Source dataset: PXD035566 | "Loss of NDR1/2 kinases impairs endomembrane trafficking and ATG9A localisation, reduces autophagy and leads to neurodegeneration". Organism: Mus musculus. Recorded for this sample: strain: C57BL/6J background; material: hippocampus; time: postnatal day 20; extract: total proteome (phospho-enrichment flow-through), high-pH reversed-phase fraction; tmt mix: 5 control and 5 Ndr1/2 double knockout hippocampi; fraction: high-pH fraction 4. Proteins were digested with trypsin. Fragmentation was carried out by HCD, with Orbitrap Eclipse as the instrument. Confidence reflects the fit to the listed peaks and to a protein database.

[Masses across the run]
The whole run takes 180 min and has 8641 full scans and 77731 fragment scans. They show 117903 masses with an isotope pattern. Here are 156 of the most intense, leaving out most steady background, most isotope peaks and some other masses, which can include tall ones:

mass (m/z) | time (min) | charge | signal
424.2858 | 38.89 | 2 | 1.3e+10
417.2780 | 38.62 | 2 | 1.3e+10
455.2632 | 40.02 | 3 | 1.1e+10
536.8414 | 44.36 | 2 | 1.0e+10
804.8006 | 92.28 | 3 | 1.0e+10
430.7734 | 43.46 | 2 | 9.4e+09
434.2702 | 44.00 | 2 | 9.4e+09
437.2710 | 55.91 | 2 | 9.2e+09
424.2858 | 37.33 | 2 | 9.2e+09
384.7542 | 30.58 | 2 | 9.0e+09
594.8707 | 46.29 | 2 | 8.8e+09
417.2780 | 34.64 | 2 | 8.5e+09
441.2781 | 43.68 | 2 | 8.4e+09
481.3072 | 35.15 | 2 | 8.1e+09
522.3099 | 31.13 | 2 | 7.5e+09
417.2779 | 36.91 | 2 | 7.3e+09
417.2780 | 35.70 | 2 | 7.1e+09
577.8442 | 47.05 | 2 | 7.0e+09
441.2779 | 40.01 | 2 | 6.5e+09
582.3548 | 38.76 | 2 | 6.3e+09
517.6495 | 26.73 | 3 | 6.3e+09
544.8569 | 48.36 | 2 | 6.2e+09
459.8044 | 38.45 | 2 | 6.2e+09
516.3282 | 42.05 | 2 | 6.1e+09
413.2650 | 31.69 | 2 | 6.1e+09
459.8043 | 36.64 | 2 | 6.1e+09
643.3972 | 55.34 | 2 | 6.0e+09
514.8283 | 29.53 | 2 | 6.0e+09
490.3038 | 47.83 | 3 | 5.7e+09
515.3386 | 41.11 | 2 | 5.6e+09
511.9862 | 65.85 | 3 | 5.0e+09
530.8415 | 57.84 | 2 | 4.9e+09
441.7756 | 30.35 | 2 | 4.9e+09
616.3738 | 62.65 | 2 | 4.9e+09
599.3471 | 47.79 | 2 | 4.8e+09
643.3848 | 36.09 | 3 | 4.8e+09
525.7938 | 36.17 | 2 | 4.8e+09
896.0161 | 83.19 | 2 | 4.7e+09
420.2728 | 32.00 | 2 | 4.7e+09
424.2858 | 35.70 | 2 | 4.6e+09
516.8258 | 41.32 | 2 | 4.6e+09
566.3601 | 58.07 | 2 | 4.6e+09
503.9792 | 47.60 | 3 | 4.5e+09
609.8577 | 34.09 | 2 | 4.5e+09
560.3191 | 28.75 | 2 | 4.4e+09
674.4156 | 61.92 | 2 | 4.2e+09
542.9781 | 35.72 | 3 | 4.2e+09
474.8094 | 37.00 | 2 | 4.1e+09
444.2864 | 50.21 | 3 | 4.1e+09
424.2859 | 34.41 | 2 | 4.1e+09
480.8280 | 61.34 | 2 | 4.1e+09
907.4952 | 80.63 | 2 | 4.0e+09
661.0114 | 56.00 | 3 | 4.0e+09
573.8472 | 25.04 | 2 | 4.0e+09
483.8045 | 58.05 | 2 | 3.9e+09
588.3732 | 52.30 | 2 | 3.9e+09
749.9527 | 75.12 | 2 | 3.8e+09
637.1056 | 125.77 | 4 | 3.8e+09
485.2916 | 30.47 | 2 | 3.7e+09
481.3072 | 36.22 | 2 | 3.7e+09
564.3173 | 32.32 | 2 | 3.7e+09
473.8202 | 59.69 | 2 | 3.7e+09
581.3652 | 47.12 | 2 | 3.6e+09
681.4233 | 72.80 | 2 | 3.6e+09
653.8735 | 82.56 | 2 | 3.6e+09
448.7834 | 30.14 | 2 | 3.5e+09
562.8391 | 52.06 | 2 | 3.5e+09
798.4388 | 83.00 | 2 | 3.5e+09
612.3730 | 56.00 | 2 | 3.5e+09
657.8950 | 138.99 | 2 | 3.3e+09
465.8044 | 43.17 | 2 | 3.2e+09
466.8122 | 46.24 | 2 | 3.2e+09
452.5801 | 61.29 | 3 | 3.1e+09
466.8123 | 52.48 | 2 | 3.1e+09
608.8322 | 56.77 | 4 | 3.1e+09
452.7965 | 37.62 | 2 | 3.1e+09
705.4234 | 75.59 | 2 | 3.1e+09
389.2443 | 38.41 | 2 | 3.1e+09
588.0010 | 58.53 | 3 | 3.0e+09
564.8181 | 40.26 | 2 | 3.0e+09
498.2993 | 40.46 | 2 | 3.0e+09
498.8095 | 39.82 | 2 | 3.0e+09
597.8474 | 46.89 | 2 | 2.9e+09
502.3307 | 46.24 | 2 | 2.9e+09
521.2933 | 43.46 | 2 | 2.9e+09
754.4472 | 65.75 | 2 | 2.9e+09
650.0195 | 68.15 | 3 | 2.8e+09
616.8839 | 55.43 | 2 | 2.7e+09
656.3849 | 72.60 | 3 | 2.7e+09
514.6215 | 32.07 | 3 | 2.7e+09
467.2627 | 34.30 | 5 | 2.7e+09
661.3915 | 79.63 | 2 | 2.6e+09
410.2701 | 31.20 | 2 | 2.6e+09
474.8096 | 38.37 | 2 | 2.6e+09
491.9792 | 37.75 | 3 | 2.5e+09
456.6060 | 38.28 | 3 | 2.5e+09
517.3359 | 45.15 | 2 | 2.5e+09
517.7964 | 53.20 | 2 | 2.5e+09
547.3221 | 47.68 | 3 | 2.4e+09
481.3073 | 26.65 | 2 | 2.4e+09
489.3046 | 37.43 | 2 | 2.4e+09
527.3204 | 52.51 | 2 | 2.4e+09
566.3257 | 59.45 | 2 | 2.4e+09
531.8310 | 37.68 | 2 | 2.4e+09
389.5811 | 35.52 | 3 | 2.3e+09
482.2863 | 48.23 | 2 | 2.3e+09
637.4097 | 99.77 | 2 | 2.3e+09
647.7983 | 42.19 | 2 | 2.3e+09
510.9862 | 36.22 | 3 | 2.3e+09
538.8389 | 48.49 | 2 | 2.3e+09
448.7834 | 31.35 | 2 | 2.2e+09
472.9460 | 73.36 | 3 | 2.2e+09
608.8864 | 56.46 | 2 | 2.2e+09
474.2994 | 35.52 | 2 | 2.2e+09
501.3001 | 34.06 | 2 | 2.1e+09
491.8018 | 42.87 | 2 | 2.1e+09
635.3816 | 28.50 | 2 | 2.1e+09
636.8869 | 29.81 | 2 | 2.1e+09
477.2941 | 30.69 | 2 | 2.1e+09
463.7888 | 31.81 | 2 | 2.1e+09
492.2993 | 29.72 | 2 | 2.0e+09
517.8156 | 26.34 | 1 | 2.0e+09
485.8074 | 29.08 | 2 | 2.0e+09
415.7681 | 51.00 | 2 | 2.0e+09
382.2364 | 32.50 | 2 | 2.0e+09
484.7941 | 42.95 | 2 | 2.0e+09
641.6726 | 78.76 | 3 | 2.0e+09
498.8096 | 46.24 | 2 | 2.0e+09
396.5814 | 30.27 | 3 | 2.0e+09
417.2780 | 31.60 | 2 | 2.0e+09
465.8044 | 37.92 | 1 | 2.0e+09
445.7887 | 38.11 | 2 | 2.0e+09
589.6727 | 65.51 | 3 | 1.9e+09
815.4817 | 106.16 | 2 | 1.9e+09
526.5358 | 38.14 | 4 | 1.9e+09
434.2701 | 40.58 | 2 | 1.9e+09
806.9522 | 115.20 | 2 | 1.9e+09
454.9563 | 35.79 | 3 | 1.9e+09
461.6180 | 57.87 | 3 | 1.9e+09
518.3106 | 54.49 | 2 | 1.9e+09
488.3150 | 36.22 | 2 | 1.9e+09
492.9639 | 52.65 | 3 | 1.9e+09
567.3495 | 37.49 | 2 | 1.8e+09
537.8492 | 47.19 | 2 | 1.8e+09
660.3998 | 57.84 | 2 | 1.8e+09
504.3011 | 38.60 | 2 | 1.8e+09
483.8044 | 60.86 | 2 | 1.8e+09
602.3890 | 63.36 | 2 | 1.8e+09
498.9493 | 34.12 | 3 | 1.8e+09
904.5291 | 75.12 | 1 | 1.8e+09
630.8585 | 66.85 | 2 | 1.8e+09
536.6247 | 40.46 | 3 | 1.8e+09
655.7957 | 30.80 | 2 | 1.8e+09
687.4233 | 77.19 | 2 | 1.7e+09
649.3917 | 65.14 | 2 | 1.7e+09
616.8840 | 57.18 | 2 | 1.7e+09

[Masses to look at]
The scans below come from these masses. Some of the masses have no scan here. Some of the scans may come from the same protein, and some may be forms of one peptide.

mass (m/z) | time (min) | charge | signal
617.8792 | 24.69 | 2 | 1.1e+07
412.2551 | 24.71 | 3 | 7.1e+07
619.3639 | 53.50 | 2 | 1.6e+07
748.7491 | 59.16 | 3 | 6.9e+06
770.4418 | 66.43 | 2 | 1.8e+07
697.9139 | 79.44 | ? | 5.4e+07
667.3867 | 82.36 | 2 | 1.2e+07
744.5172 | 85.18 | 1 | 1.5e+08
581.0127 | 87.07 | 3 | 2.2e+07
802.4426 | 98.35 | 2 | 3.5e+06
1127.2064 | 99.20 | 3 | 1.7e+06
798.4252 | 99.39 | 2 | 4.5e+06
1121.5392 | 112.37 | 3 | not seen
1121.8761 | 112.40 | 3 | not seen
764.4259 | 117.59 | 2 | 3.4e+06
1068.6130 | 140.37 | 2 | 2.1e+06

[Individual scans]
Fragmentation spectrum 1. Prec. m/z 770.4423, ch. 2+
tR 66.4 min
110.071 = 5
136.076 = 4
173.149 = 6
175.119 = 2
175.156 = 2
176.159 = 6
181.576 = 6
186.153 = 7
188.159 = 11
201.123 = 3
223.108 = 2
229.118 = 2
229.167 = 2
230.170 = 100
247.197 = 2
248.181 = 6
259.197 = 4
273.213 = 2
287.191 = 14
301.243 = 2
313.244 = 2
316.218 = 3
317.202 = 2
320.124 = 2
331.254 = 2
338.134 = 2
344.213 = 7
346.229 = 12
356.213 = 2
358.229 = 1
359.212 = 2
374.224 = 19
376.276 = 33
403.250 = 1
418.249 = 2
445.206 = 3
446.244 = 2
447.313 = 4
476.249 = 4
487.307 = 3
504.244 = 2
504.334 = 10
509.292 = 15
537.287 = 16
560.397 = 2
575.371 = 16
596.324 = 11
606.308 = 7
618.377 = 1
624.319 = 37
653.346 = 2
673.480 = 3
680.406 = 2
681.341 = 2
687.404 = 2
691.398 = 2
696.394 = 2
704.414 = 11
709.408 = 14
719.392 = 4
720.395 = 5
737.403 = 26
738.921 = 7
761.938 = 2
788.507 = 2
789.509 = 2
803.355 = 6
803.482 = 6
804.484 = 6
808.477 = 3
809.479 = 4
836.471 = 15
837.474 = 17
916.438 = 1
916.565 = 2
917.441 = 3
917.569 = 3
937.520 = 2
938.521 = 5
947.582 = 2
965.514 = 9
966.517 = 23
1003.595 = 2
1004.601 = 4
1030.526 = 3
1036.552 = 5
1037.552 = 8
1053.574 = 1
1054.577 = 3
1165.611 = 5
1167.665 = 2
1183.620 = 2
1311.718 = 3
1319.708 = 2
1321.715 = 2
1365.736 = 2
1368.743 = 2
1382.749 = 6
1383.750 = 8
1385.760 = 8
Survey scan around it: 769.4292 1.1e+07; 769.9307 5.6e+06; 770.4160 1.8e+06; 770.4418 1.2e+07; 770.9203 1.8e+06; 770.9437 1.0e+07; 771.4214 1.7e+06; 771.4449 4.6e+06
Best hit: [TMT6plex]-GSYSLVEAQK[TMT6plex] (prob. 99%)
Source protein: Vascular cell adhesion protein 1 (Vcam1, P29533)
Peak assignments: intact tag at 230.170, b4 at 624.319, y1 at 376.276, b5 at 737.403, b2 at 374.224, y3 at 575.371, b3 at 537.287, a3 at 509.292, b6 at 836.471, b1 at 287.191, a5 at 709.408, a2 at 346.229, y4 at 704.414, a4 at 596.324, y2 at 504.334, b7 at 965.514, b4-H2O at 606.308, y5 at 803.482, b8 at 1036.552, a1 at 259.197, b5-H2O at 719.392, imm. Y at 136.076, y2-NH3 at 487.307, a6 at 808.477, internal-SL at 201.123, internal-VE at 229.118, internal-SYS at 338.134, y6 at 916.565, internal-SYS-H2O at 320.124, a7 at 937.520, b2-H2O at 356.213, y7 at 1003.595

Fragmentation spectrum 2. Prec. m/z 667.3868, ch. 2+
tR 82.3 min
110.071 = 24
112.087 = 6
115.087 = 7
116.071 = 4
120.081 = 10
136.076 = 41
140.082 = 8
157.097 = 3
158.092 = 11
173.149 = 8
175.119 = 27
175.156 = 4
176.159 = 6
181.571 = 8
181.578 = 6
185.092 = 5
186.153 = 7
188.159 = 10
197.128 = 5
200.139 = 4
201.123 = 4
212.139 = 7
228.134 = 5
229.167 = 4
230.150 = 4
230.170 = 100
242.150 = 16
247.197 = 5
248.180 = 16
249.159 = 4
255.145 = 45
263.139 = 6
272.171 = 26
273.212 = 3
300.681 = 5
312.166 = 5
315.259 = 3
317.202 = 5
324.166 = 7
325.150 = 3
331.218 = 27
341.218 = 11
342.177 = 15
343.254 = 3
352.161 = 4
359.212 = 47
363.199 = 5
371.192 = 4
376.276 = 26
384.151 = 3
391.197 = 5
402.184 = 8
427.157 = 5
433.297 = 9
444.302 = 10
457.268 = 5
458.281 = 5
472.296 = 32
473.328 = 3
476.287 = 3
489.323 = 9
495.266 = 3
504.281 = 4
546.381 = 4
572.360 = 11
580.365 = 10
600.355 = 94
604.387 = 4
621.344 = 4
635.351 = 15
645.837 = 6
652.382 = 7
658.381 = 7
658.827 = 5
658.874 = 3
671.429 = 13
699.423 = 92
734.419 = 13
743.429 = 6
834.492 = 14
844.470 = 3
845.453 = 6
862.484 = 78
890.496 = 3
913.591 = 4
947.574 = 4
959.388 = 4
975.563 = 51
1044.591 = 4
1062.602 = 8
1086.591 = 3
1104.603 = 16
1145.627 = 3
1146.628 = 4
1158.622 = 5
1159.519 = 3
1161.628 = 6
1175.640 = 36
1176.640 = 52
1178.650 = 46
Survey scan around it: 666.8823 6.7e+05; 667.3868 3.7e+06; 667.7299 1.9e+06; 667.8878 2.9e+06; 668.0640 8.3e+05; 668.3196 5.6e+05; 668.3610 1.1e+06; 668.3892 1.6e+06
Best hit: [TMT6plex]-ELQVYISPR (prob. 99%)
Source protein: Vascular cell adhesion protein 1 (Vcam1, P29533)
Peak assignments: intact tag at 230.170, b3 at 600.355, b4 at 699.423, b5 at 862.484, b6 at 975.563, b1 at 359.212, y2-NH3 at 255.145, imm. Y at 136.076, b2 at 472.296, a1 at 331.218, y1 at 175.119, y2 at 272.171, internal-LQ at 242.150, y3-NH3 at 342.177, y5 at 635.351, a5 at 834.492, a4 at 671.429, y6 at 734.419, a3 at 572.360, internal-LQV at 341.218, y1-NH3 at 158.092, a2 at 444.302, b7 at 1062.602, parent-H2O 2+ at 658.381, b5-NH3 at 845.453, imm. R-NH3 at 112.087, internal-VY at 263.139, internal-QVY at 391.197, y4-NH3 2+ at 228.134, internal-SP at 185.092, internal-LQVY at 504.281, a6 at 947.574, b7-H2O at 1044.591, internal-IS at 201.123, parent-NH3 2+ at 658.874, b5-H2O at 844.470, internal-SP-CO at 157.097

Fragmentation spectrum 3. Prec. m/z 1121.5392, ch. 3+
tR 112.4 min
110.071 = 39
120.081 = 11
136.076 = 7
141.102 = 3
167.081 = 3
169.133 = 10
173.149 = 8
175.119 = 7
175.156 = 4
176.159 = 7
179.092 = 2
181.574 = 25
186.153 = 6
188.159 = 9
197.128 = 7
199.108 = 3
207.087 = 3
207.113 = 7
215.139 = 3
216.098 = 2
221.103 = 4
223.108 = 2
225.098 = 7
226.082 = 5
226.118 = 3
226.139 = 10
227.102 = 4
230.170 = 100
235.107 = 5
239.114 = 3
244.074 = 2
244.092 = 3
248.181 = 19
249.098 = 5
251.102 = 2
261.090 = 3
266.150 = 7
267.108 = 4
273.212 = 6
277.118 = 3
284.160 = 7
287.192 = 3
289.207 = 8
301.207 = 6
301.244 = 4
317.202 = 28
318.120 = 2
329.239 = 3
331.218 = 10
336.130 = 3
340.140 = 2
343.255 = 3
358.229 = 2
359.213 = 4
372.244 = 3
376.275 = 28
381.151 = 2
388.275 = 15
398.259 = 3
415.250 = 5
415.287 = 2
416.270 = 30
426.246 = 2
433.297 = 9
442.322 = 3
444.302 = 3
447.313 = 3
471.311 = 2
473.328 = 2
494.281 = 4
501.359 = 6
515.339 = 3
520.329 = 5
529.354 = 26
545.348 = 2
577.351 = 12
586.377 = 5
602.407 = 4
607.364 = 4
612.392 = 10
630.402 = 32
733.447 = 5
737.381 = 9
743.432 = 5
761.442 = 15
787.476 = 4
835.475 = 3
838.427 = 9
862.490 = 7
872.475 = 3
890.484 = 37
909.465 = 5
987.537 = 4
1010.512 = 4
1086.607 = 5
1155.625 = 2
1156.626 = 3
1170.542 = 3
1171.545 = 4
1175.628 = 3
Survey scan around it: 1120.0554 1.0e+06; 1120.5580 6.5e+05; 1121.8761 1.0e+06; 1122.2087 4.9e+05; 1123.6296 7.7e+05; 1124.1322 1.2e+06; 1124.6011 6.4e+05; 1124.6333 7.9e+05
Best hit: [TMT6plex]-SVLTMEPVSFENEHSYLC[Carbamidomethyl]TATC[Carbamidomethyl]GSGK[TMT6plex] (prob. 99%)
Source protein: Vascular cell adhesion protein 1 (Vcam1, P29533)
Peak assignments: intact tag at 230.170, imm. H at 110.071, b6 at 890.484, b4 at 630.402, b2 at 416.270, b1 at 317.202, y1 at 376.275, b3 at 529.354, b5 at 761.442, a2 at 388.275, y4 at 577.351, imm. F at 120.081, b4-H2O at 612.392, internal-PV-CO at 169.133, y5 at 737.381, y2 at 433.297, y6 at 838.427, a1 at 289.207, imm. Y at 136.076, internal-PV at 197.128, internal-PVS at 284.160, internal-HS at 225.098, internal-PVS-H2O at 266.150, a6 at 862.490, internal-SF-CO at 207.113, a3 at 501.359, y7 at 909.465, b8 at 1086.607, internal-SF at 235.107, b5-H2O at 743.432, internal-EH-H2O at 249.098, y3 at 520.329, internal-EN-H2O at 226.082, a5 at 733.447, internal-EH at 267.108, a4 at 602.407, b7 at 987.537, y8 at 1010.512, y9 isotope at 1171.545, internal-EP at 227.102, internal-EP-CO at 199.108, y9 at 1170.542, internal-EH-CO at 239.114, internal-ME at 261.090, internal-EN at 244.092, b9-H2O isotope at 1156.626, b2-H2O at 398.259, internal-HS-H2O at 207.087, b6-H2O at 872.475, internal-LT at 215.139, internal-FE at 277.118, y2-H2O at 415.287, internal-EN-CO at 216.098, b9-H2O at 1155.625, internal-NEH at 381.151, internal-SY at 251.102, internal-SY-CO at 223.108

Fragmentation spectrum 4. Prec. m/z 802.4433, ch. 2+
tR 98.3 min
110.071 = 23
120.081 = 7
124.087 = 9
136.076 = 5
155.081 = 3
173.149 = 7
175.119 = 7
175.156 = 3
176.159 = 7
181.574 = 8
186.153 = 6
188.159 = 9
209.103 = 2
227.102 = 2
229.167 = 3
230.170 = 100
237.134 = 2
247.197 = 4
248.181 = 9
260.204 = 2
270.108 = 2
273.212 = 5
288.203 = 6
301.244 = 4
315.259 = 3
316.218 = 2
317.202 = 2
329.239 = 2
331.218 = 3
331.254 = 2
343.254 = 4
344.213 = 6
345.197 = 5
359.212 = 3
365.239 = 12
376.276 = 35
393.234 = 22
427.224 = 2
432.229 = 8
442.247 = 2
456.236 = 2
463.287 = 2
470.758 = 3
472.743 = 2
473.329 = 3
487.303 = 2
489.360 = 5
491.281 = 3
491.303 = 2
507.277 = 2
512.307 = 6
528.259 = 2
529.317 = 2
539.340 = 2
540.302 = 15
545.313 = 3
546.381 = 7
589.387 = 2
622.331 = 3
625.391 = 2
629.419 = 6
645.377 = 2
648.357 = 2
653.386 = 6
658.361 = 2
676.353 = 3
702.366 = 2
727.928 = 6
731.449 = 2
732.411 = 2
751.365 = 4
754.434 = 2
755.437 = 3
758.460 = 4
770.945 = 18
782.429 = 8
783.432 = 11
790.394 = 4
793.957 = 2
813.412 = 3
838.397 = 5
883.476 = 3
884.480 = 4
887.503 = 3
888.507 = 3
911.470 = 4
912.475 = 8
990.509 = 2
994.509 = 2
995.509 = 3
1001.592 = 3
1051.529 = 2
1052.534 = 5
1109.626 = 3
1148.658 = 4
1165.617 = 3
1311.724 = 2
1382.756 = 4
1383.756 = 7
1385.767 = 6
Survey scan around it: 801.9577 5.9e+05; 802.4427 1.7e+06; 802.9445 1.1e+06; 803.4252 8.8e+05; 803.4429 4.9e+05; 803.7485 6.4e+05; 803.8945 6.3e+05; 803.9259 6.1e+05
Best hit: [TMT6plex]-YFLEEM[Oxidation]GIK[TMT6plex] (prob. 99%)
Source protein: Vascular cell adhesion protein 1 (Vcam1, P29533)
Peak assignments: intact tag at 230.170, y1 at 376.276, b1 at 393.234, b2 at 540.302, a1 at 365.239, b4 at 782.429, imm. F at 120.081, y3 at 546.381, b3 at 653.386, a2 at 512.307, y4-CH4SO at 629.419, imm. Y at 136.076, y2 at 489.360, b5 at 911.470, y5-CH4SO at 758.460, a5 at 883.476, y6-CH4SO isotope at 888.507, y6-CH4SO at 887.503, b6-CH4SO isotope at 995.509, b7-CH4SO at 1051.529, b6-CH4SO at 994.509, a4 at 754.434, a3 at 625.391

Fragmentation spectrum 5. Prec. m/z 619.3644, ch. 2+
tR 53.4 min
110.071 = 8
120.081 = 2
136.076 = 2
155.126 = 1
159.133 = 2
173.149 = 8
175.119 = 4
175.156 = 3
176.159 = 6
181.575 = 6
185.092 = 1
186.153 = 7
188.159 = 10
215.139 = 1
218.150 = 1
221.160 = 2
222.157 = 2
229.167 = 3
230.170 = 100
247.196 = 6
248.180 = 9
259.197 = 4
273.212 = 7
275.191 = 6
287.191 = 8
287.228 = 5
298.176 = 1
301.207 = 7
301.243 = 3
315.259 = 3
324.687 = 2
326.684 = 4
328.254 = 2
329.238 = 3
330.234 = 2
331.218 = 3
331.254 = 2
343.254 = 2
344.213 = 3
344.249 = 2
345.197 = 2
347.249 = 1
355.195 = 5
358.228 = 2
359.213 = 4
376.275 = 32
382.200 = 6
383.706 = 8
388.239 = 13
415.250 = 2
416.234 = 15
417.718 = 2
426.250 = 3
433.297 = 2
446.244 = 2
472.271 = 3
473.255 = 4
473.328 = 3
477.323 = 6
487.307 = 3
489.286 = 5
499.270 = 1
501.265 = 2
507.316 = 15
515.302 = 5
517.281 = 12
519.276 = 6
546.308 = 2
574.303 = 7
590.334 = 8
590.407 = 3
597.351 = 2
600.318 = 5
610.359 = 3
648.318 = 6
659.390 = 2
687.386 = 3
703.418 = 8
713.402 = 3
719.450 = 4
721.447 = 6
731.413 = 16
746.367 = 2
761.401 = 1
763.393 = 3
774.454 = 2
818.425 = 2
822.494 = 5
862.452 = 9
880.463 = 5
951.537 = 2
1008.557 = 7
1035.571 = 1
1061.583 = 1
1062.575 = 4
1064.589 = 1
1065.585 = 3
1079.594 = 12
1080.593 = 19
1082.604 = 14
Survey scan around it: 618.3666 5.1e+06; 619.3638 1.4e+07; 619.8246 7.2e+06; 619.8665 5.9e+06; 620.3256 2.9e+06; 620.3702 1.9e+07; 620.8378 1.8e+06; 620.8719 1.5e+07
Best hit: [TMT6plex]-GETTLMK[TMT6plex] (prob. 98%)
Source protein: Vascular cell adhesion protein 1 (Vcam1, P29533)
Peak assignments: intact tag at 230.170, y1 at 376.275, b5 at 731.413, y2 at 507.316, b2 at 416.234, a2 at 388.239, b3 at 517.281, b6 at 862.452, a5 at 703.418, b1 at 287.191, y4 at 721.447, a3 at 489.286, b4-H2O at 600.318, y5 at 822.494, a1 at 259.197, b5-H2O at 713.402, parent-H2O 2+ at 610.359, y6 at 951.537, b3-H2O at 499.270

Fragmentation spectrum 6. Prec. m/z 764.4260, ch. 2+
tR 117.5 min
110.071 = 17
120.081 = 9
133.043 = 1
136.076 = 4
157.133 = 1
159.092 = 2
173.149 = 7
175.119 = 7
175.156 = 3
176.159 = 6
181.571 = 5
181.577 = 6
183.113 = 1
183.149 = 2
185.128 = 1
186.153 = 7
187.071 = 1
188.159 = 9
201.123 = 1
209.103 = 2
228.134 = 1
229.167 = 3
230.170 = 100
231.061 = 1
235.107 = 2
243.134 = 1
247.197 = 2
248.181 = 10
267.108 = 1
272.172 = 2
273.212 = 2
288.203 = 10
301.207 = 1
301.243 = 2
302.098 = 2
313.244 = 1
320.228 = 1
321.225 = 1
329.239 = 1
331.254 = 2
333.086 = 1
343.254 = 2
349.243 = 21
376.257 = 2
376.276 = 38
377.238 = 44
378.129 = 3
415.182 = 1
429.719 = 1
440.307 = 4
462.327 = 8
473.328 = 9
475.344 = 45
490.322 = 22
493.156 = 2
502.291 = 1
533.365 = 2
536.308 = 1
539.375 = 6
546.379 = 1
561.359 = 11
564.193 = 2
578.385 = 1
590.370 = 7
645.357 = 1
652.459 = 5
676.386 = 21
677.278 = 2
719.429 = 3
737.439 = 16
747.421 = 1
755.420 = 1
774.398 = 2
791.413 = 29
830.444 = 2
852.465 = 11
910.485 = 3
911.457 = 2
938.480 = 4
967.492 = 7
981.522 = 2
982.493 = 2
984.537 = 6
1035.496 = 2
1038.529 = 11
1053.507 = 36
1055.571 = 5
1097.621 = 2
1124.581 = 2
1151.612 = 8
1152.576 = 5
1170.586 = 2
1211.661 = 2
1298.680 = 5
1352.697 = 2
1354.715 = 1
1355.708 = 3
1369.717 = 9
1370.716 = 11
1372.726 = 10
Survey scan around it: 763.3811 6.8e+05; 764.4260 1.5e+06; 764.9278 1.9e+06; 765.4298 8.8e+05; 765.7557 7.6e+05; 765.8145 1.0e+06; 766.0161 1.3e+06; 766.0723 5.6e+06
Best hit: [TMT6plex]-FLADDFDVK[TMT6plex] (prob. 99%)
Source protein: Conserved oligomeric Golgi complex subunit 7 (Cog7, Q3UM29)
Peak assignments: intact tag at 230.170, y2 at 475.344, b1 at 377.238, y1 at 376.276, b7 at 1053.507, b5 at 791.413, b2 at 490.322, a1 at 349.243, b4 at 676.386, y4 at 737.439, b3 at 561.359, y5 at 852.465, y7 at 1038.529, imm. F at 120.081, y8 at 1151.612, a2 at 462.327, y3 at 590.370, y6 at 967.492, b8 at 1152.576, b6 at 938.480, internal-DDF at 378.129, y4-H2O at 719.429, a6 at 910.485, internal-ADD at 302.098, internal-DDFD at 493.156, a3 at 533.365, a8 at 1124.581, b7-H2O at 1035.496, parent-H2O 2+ at 755.420, internal-LA-CO at 157.133, internal-DD at 231.061, internal-LADD at 415.182, internal-LA at 185.128, internal-AD at 187.071

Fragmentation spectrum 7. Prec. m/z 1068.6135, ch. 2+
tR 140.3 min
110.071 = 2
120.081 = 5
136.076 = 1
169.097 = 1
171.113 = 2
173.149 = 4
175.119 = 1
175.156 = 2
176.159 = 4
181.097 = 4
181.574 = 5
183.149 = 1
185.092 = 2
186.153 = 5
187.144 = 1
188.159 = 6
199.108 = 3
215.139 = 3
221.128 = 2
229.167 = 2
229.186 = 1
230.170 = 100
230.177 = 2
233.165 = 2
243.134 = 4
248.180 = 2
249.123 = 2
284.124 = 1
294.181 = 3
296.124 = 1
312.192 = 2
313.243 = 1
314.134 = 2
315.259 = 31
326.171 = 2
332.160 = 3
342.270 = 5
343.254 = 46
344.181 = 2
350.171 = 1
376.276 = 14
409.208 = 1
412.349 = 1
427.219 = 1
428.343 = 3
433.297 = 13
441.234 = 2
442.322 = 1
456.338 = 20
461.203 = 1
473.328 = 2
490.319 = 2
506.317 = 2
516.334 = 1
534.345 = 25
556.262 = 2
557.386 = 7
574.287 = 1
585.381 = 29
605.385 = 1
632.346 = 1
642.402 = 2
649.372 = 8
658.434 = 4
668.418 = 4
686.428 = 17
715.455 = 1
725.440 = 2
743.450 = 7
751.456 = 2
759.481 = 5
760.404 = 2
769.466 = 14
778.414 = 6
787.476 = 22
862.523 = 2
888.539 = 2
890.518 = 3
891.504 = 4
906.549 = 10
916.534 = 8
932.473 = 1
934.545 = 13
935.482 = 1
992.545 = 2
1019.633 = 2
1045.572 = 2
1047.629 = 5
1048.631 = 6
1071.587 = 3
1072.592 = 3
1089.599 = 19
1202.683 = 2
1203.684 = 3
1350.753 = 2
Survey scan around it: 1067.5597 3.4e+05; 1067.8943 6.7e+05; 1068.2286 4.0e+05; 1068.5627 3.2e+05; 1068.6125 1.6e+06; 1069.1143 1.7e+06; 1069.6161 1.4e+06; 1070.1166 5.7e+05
Best hit: [TMT6plex]-ILETTFIPTIEDTGK[TMT6plex] (prob. 99%)
Source protein: Vascular cell adhesion protein 1 (Vcam1, P29533)
Peak assignments: intact tag at 230.170, b1 at 343.254, a1 at 315.259, b3 at 585.381, y3 at 534.345, b5 at 787.476, b2 at 456.338, y8 at 1089.599, b4 at 686.428, b5-H2O at 769.466, y1 at 376.276, y2 at 433.297, b6 at 934.545, a6 at 906.549, b6-H2O at 916.534, y4 at 649.372, a3 at 557.386, y5 at 778.414, b7 isotope at 1048.631, a5 at 759.481, b7 at 1047.629, imm. F at 120.081, internal-LE at 243.134, y6 at 891.504, a4 at 658.434, b4-H2O at 668.418, internal-PT-H2O at 181.097, y8-H2O isotope at 1072.592, internal-PT at 199.108, a2 at 428.343, y8-H2O at 1071.587, internal-TTF-H2O at 332.160, internal-IPT-H2O at 294.181, y9 isotope at 1203.684, internal-TI at 215.139, a7 at 1019.633, internal-PT-CO at 171.113, internal-TF at 249.123, internal-PTIED at 556.262, y9 at 1202.683, y7 at 992.545, internal-IPT at 312.192, y5-H2O at 760.404, internal-TF-CO at 221.128, internal-PTIE at 441.234, internal-LET at 344.181, internal-LET-H2O at 326.171, internal-TI-CO at 187.144, internal-TTF at 350.171, y3-H2O at 516.334, y4-NH3 at 632.346

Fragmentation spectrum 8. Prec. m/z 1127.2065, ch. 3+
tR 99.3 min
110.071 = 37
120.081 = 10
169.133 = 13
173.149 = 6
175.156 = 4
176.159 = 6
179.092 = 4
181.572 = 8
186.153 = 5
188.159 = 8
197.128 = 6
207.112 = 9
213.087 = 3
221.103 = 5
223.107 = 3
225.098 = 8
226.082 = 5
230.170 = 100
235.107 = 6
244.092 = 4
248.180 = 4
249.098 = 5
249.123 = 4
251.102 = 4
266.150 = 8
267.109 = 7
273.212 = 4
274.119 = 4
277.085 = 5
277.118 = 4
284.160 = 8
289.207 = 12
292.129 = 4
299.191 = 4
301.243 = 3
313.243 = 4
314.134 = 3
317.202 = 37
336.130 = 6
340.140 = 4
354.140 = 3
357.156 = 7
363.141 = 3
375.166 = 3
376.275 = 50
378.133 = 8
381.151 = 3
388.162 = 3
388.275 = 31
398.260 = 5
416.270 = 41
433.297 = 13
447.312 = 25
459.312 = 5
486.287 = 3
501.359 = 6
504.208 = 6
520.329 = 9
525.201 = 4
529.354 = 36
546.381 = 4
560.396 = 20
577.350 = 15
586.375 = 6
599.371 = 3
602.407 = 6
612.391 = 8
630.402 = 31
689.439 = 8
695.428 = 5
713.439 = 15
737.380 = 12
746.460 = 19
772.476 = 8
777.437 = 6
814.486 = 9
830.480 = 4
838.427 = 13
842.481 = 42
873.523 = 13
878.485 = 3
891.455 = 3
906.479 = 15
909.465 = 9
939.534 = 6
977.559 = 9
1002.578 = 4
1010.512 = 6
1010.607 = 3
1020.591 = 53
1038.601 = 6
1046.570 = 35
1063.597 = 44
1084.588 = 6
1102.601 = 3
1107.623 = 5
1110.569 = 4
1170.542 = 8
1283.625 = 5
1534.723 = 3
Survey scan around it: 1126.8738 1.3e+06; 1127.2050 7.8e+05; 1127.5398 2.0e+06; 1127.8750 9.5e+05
Best hit: [TMT6plex]-SVLTM[Oxidation]EPVSFENEHSYLC[Carbamidomethyl]TATC[Carbamidomethyl]GSGK[TMT6plex] selected as M+1 (prob. 98%)
Source protein: Vascular cell adhesion protein 1 (Vcam1, P29533)
Peak assignments: intact tag at 230.170, y1 at 376.275, b6-CH4SO at 842.481, b2 at 416.270, b1 at 317.202, imm. H at 110.071, b3 at 529.354, b4 at 630.402, a2 at 388.275, b5-CH4SO at 713.439, y4 at 577.350, b6 at 906.479, y6 at 838.427, y2 at 433.297, a1 at 289.207, y5 at 737.380, imm. F at 120.081, y7 at 909.465, y3 at 520.329, b4-H2O at 612.391, y9 at 1170.542, internal-TM[Oxidation]E at 378.133, internal-PVS-H2O at 266.150, internal-PVS at 284.160, internal-LC[Carbamidomethyl]T-H2O at 357.156, b5 at 777.437, b7-CH4SO at 939.534, a4 at 602.407, b8-CH4SO at 1038.601, a3 at 501.359, b8-H2O at 1084.588, y8 at 1010.512, internal-EHS-H2O at 336.130, b2-H2O at 398.260, y10 at 1283.625, y7-H2O at 891.455, a6 at 878.485, internal-NEH-H2O at 363.141, internal-LC[Carbamidomethyl]T at 375.166, internal-HSY at 388.162, internal-EHS at 354.140, b8 at 1102.601, internal-NEH at 381.151

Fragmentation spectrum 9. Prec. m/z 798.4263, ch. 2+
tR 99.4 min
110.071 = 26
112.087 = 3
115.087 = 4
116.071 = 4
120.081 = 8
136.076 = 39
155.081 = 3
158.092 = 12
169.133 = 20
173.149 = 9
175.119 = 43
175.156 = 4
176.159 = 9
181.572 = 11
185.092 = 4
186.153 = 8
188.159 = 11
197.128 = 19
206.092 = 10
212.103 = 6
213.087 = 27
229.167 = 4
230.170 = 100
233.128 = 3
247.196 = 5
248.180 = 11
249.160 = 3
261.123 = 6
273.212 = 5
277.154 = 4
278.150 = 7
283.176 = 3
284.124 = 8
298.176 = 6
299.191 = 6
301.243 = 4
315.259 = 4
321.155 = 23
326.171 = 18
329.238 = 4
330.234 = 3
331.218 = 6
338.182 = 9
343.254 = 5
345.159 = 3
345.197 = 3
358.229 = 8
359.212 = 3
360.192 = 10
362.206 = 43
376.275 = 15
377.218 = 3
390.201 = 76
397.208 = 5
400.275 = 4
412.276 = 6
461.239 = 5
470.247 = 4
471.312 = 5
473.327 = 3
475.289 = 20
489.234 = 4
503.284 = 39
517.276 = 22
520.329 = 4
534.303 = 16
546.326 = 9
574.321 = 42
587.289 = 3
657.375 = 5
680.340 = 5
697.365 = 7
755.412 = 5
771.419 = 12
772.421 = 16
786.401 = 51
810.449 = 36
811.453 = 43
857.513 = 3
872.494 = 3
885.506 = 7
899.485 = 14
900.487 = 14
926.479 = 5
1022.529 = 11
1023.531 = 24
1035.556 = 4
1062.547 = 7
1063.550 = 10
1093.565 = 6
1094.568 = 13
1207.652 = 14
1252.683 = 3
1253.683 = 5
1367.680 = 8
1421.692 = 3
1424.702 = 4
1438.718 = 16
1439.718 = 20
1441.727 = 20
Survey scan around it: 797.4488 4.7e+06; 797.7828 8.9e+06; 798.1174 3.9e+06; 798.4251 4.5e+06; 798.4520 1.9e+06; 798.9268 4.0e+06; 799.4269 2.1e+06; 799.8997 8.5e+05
Best hit: [TMT6plex]-C[Carbamidomethyl]LAPDIYPVYR (prob. 99%)
Source protein: Vascular cell adhesion protein 1 (Vcam1, P29533)
Peak assignments: intact tag at 230.170, b1 at 390.201, b5 at 786.401, a1 at 362.206, y1 at 175.119, b3 at 574.321, b2 at 503.284, imm. Y at 136.076, y6 at 810.449, internal-PD at 213.087, y2-NH3 at 321.155, y4-NH3 at 517.276, internal-PV-CO at 169.133, a2 at 475.289, internal-PV at 197.128, internal-PDI at 326.171, y4 at 534.303, b6 isotope at 900.487, b6 at 899.485, y1-NH3 at 158.092, y8 at 1022.529, internal-YPV at 360.192, y2 at 338.182, a3 at 546.326, internal-APD at 284.124, y5 at 697.365, b7 at 1062.547, y9 at 1093.565, internal-YP at 261.123, y5-NH3 at 680.340, internal-LAPD at 397.208, internal-PDIY at 489.234, internal-PD-CO at 185.092, internal-IY at 277.154, internal-IY-CO at 249.160, imm. R-NH3 at 112.087, internal-YP-CO at 233.128

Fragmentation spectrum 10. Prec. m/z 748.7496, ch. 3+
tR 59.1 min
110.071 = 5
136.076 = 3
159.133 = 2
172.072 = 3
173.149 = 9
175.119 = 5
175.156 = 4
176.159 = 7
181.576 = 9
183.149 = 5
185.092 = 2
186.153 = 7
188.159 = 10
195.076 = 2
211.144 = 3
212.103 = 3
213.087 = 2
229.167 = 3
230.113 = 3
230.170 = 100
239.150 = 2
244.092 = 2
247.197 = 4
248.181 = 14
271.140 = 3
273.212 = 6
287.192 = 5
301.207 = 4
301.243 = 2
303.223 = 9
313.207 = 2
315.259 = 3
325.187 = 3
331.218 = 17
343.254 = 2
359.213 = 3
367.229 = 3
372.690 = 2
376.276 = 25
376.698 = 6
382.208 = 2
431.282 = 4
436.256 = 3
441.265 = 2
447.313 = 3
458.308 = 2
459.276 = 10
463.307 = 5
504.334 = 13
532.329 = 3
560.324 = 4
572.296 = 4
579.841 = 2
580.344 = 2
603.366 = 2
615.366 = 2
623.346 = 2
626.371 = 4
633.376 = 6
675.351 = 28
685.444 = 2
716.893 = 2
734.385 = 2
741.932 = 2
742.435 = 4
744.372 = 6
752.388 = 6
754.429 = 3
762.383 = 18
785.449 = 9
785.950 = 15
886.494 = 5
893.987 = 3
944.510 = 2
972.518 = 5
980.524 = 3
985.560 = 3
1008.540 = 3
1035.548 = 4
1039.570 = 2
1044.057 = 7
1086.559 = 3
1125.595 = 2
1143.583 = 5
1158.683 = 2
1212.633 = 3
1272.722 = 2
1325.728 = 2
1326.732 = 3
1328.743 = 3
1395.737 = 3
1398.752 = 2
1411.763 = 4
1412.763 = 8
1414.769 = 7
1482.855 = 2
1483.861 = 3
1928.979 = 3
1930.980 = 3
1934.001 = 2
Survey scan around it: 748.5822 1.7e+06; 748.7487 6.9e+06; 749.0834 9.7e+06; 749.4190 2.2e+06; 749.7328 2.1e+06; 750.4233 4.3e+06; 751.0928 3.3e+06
Best hit: [TMT6plex]-TQTDSPLNGVVRNEGAK[TMT6plex] (prob. 99%)
Source protein: Vascular cell adhesion protein 1 (Vcam1, P29533)
Peak assignments: intact tag at 230.170, b4 at 675.351, y1 at 376.276, b5 at 762.383, b1 at 331.218, y13 2+ isotope at 785.950, y3 at 504.334, b2 at 459.276, a1 at 303.223, y13 2+ at 785.449, b5-H2O at 744.372, y4 at 633.376, b9 at 1143.583, b7 at 972.518, y6-NH3 at 886.494, b3 at 560.324, a2 at 431.282, y12 2+ isotope at 742.435, internal-PLN at 325.187, b8 at 1086.559, a3 at 532.329, y7-NH3 at 985.560, y12 isotope at 1483.861, y2 at 447.313, internal-NGV at 271.140, internal-PLNGVV at 580.344, a5 at 734.385, y12 2+ at 741.932, internal-PLNG at 382.208, y4-H2O at 615.366, y9 2+ at 579.841, b2-H2O at 441.265, y9 at 1158.683, y10 at 1272.722, y12 at 1482.855
Probably mixed in: [TMT6plex]-HGAGAEISTVNPEQYSK[TMT6plex]/3 at m/z 749.40, with y2 at 463.307, b5 at 623.346, y3 at 626.371, b6 at 752.388, y4 at 754.429, y6 at 980.524

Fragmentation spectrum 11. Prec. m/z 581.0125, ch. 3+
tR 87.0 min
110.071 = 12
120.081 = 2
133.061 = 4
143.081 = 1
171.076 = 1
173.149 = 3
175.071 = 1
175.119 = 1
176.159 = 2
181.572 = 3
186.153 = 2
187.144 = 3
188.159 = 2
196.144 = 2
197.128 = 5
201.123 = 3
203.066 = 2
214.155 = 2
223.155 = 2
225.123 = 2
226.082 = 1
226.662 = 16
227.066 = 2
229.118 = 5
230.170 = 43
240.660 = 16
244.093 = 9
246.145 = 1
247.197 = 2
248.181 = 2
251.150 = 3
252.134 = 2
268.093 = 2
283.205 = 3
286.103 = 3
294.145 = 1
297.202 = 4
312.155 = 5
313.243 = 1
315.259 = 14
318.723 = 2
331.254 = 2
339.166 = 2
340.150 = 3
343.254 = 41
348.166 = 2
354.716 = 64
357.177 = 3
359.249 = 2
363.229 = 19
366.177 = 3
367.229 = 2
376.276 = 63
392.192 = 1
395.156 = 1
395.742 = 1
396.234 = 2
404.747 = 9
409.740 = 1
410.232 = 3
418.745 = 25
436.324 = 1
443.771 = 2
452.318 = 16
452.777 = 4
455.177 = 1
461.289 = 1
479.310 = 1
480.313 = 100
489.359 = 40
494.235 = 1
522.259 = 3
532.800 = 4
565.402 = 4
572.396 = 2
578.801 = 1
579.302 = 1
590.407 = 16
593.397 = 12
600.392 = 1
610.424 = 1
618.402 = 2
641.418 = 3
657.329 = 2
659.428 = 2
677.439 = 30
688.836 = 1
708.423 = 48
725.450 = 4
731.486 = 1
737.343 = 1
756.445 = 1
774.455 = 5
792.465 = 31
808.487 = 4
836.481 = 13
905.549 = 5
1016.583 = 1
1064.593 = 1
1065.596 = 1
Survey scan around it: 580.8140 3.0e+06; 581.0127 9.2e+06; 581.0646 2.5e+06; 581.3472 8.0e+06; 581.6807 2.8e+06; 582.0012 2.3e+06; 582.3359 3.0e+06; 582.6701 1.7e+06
Best hit: [TMT6plex]-LHIDQIDSTLK[TMT6plex] (prob. 99%)
Source protein: Vascular cell adhesion protein 1 (Vcam1, P29533)
Peak assignments: b2 at 480.313, b4 2+ at 354.716, y1 at 376.276, b4 at 708.423, intact tag at 230.170, b1 at 343.254, y2 at 489.359, y5 at 792.465, y4 at 677.439, b5 2+ at 418.745, y3 at 590.407, b2 2+ at 240.660, a2 at 452.318, a1 at 315.259, b5 at 836.481, b3 at 593.397, imm. H at 110.071, internal-DQ at 244.093, internal-ID at 229.118, y6 at 905.549, y5-H2O at 774.455, b3 2+ at 297.202, a3 at 565.402, a5 at 808.487, b7 2+ at 532.800, b5-NH3 2+ at 410.232, internal-ID-CO at 201.123, internal-IDQ at 357.177, internal-HID at 366.177, internal-HI at 251.150, internal-HI-CO at 223.155, y1-NH3 at 359.249, y3-H2O at 572.396, internal-DS at 203.066, y4-H2O at 659.428, y7-NH3 at 1016.583, b7 isotope at 1065.596, internal-HIDQ at 494.235, b7 at 1064.593, internal-DS-CO at 175.071, b5-H2O 2+ at 409.740

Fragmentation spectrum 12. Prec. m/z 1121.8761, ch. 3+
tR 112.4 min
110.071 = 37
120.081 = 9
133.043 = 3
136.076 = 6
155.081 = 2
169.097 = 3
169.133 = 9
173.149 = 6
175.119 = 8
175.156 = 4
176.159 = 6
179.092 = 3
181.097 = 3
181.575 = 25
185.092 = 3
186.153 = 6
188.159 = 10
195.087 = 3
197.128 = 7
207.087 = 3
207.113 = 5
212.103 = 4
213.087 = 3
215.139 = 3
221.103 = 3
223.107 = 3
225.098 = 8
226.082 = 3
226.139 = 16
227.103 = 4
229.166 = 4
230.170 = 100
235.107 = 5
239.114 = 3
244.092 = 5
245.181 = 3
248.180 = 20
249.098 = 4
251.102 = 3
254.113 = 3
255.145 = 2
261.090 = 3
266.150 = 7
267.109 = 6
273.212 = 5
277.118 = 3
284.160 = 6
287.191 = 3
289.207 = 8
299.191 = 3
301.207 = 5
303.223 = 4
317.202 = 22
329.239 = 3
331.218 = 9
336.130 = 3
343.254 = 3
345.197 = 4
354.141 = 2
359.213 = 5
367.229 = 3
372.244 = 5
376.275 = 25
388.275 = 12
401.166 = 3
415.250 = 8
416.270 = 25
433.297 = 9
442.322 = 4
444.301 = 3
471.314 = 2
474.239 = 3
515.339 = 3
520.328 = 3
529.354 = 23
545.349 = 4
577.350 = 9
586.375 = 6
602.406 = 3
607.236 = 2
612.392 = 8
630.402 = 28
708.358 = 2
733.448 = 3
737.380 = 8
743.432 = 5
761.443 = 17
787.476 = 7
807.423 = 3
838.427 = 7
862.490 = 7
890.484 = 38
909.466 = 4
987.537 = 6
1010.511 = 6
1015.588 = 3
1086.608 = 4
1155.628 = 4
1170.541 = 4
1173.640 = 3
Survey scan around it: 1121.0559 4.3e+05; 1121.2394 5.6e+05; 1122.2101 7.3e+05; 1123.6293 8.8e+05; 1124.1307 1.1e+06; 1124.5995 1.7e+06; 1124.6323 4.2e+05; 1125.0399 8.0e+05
Best hit: [TMT6plex]-SVLTMEPVSFENEHSYLC[Carbamidomethyl]TATC[Carbamidomethyl]GSGK[TMT6plex] selected as M+1 (prob. 99%)
Source protein: Vascular cell adhesion protein 1 (Vcam1, P29533)
Peak assignments: intact tag at 230.170, b6 at 890.484, imm. H at 110.071, b4 at 630.402, b2 at 416.270, y1 at 376.275, b3 at 529.354, b1 at 317.202, b5 at 761.443, a2 at 388.275, imm. F at 120.081, internal-PV-CO at 169.133, y2 at 433.297, y4 at 577.350, b4-H2O at 612.392, y5 at 737.380, a1 at 289.207, internal-HS at 225.098, internal-PV at 197.128, internal-PVS-H2O at 266.150, a6 at 862.490, y6 at 838.427, imm. Y at 136.076, b7 at 987.537, internal-EH at 267.109, y8 at 1010.511, internal-PVS at 284.160, internal-SF-CO at 207.113, internal-EN at 244.092, b5-H2O at 743.432, internal-SF at 235.107, internal-EP at 227.103, b9-H2O at 1155.628, y7 at 909.466, b8 at 1086.608, internal-EH-H2O at 249.098, y9 at 1170.541, a4 at 602.406, internal-EN-H2O at 226.082, internal-SY-CO at 223.107, internal-EHS-H2O at 336.130, b9 at 1173.640, internal-ME at 261.090, internal-LT at 215.139, internal-HS-H2O at 207.087, a5 at 733.448, internal-FE at 277.118, internal-SY at 251.102, y3 at 520.328, imm. C(cam) at 133.043, internal-EH-CO at 239.114, internal-EHS at 354.141

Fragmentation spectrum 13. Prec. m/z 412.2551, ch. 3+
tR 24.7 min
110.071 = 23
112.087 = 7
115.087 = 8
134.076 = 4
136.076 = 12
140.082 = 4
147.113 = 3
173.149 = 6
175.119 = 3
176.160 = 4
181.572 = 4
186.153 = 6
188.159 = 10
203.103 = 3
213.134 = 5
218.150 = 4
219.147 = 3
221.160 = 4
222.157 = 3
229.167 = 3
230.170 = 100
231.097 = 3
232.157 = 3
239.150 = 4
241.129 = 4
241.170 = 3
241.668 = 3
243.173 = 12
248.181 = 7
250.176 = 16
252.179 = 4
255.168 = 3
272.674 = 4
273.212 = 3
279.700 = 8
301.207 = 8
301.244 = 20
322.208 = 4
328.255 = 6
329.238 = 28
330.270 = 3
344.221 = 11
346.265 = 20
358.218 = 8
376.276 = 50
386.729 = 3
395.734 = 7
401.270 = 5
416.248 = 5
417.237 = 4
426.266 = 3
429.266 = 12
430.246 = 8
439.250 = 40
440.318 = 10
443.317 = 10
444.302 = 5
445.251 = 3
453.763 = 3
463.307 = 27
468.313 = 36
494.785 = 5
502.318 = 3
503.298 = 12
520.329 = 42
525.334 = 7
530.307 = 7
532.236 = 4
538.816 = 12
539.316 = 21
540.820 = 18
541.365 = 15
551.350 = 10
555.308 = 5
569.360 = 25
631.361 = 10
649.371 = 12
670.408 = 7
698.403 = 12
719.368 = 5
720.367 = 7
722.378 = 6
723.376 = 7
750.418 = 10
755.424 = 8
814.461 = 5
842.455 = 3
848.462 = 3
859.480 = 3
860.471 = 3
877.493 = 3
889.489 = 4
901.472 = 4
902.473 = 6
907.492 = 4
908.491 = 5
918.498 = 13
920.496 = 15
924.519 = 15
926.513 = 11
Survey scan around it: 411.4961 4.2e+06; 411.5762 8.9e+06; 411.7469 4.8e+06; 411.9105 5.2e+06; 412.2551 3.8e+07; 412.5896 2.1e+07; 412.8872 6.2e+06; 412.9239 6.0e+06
Best hit: [TMT6plex]-VRTEGSK[TMT6plex] (prob. 99%)
Source protein: Vascular cell adhesion protein 1 (Vcam1, P29533)
Peak assignments: intact tag at 230.170, y1 at 376.276, y3 at 520.329, b2-NH3 at 468.313, b1 at 329.238, y2 at 463.307, b3-NH3 at 569.360, a1 at 301.244, y4 at 649.371, b2 2+ at 243.173, y3-NH3 at 503.298, b4-NH3 at 698.403, y5 at 750.418, y4-H2O at 631.361, b5-NH3 at 755.424, b4 2+ at 358.218, b6 2+ at 430.246, imm. R-NH3 at 112.087, y6-NH3 at 889.489, b6 at 859.480, b6-NH3 at 842.455, y6 2+ at 453.763, b5 2+ at 386.729, y6-NH3 2+ at 445.251, y3-H2O at 502.318, y2 2+ at 232.157

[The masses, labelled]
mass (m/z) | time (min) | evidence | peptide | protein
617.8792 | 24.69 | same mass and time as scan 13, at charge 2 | [TMT6plex]-VRTEGSK[TMT6plex] | Vcam1
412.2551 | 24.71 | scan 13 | [TMT6plex]-VRTEGSK[TMT6plex] | Vcam1
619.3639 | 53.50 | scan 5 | [TMT6plex]-GETTLMK[TMT6plex] | Vcam1
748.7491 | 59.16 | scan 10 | [TMT6plex]-TQTDSPLNGVVRNEGAK[TMT6plex] | Vcam1
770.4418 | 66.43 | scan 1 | [TMT6plex]-GSYSLVEAQK[TMT6plex] | Vcam1
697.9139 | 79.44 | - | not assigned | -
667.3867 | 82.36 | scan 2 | [TMT6plex]-ELQVYISPR | Vcam1
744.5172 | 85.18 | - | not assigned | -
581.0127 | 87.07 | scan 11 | [TMT6plex]-LHIDQIDSTLK[TMT6plex] | Vcam1
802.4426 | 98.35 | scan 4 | [TMT6plex]-YFLEEM[Oxidation]GIK[TMT6plex] | Vcam1
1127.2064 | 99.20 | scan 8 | [TMT6plex]-SVLTM[Oxidation]EPVSFENEHSYLC[Carbamidomethyl]TATC[Carbamidomethyl]GSGK[TMT6plex] selected as M+1 | Vcam1
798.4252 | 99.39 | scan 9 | [TMT6plex]-C[Carbamidomethyl]LAPDIYPVYR | Vcam1
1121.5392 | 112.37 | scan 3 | [TMT6plex]-SVLTMEPVSFENEHSYLC[Carbamidomethyl]TATC[Carbamidomethyl]GSGK[TMT6plex] | Vcam1
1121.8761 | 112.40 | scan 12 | [TMT6plex]-SVLTMEPVSFENEHSYLC[Carbamidomethyl]TATC[Carbamidomethyl]GSGK[TMT6plex] selected as M+1 | Vcam1
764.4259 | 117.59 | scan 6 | [TMT6plex]-FLADDFDVK[TMT6plex] | Cog7
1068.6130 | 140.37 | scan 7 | [TMT6plex]-ILETTFIPTIEDTGK[TMT6plex] | Vcam1

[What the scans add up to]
- Scans 1, 2, 3, 4, 5, 7, 8, 9, 10, 11, 12 and 13: 10 peptides of Vascular cell adhesion protein 1 (Vcam1, P29533). These scans cover residues 71-103, 137-147, 199-209, 216-224, 349-365, 443-449, 451-459, 465-479 and 727-736 of its 739 residues.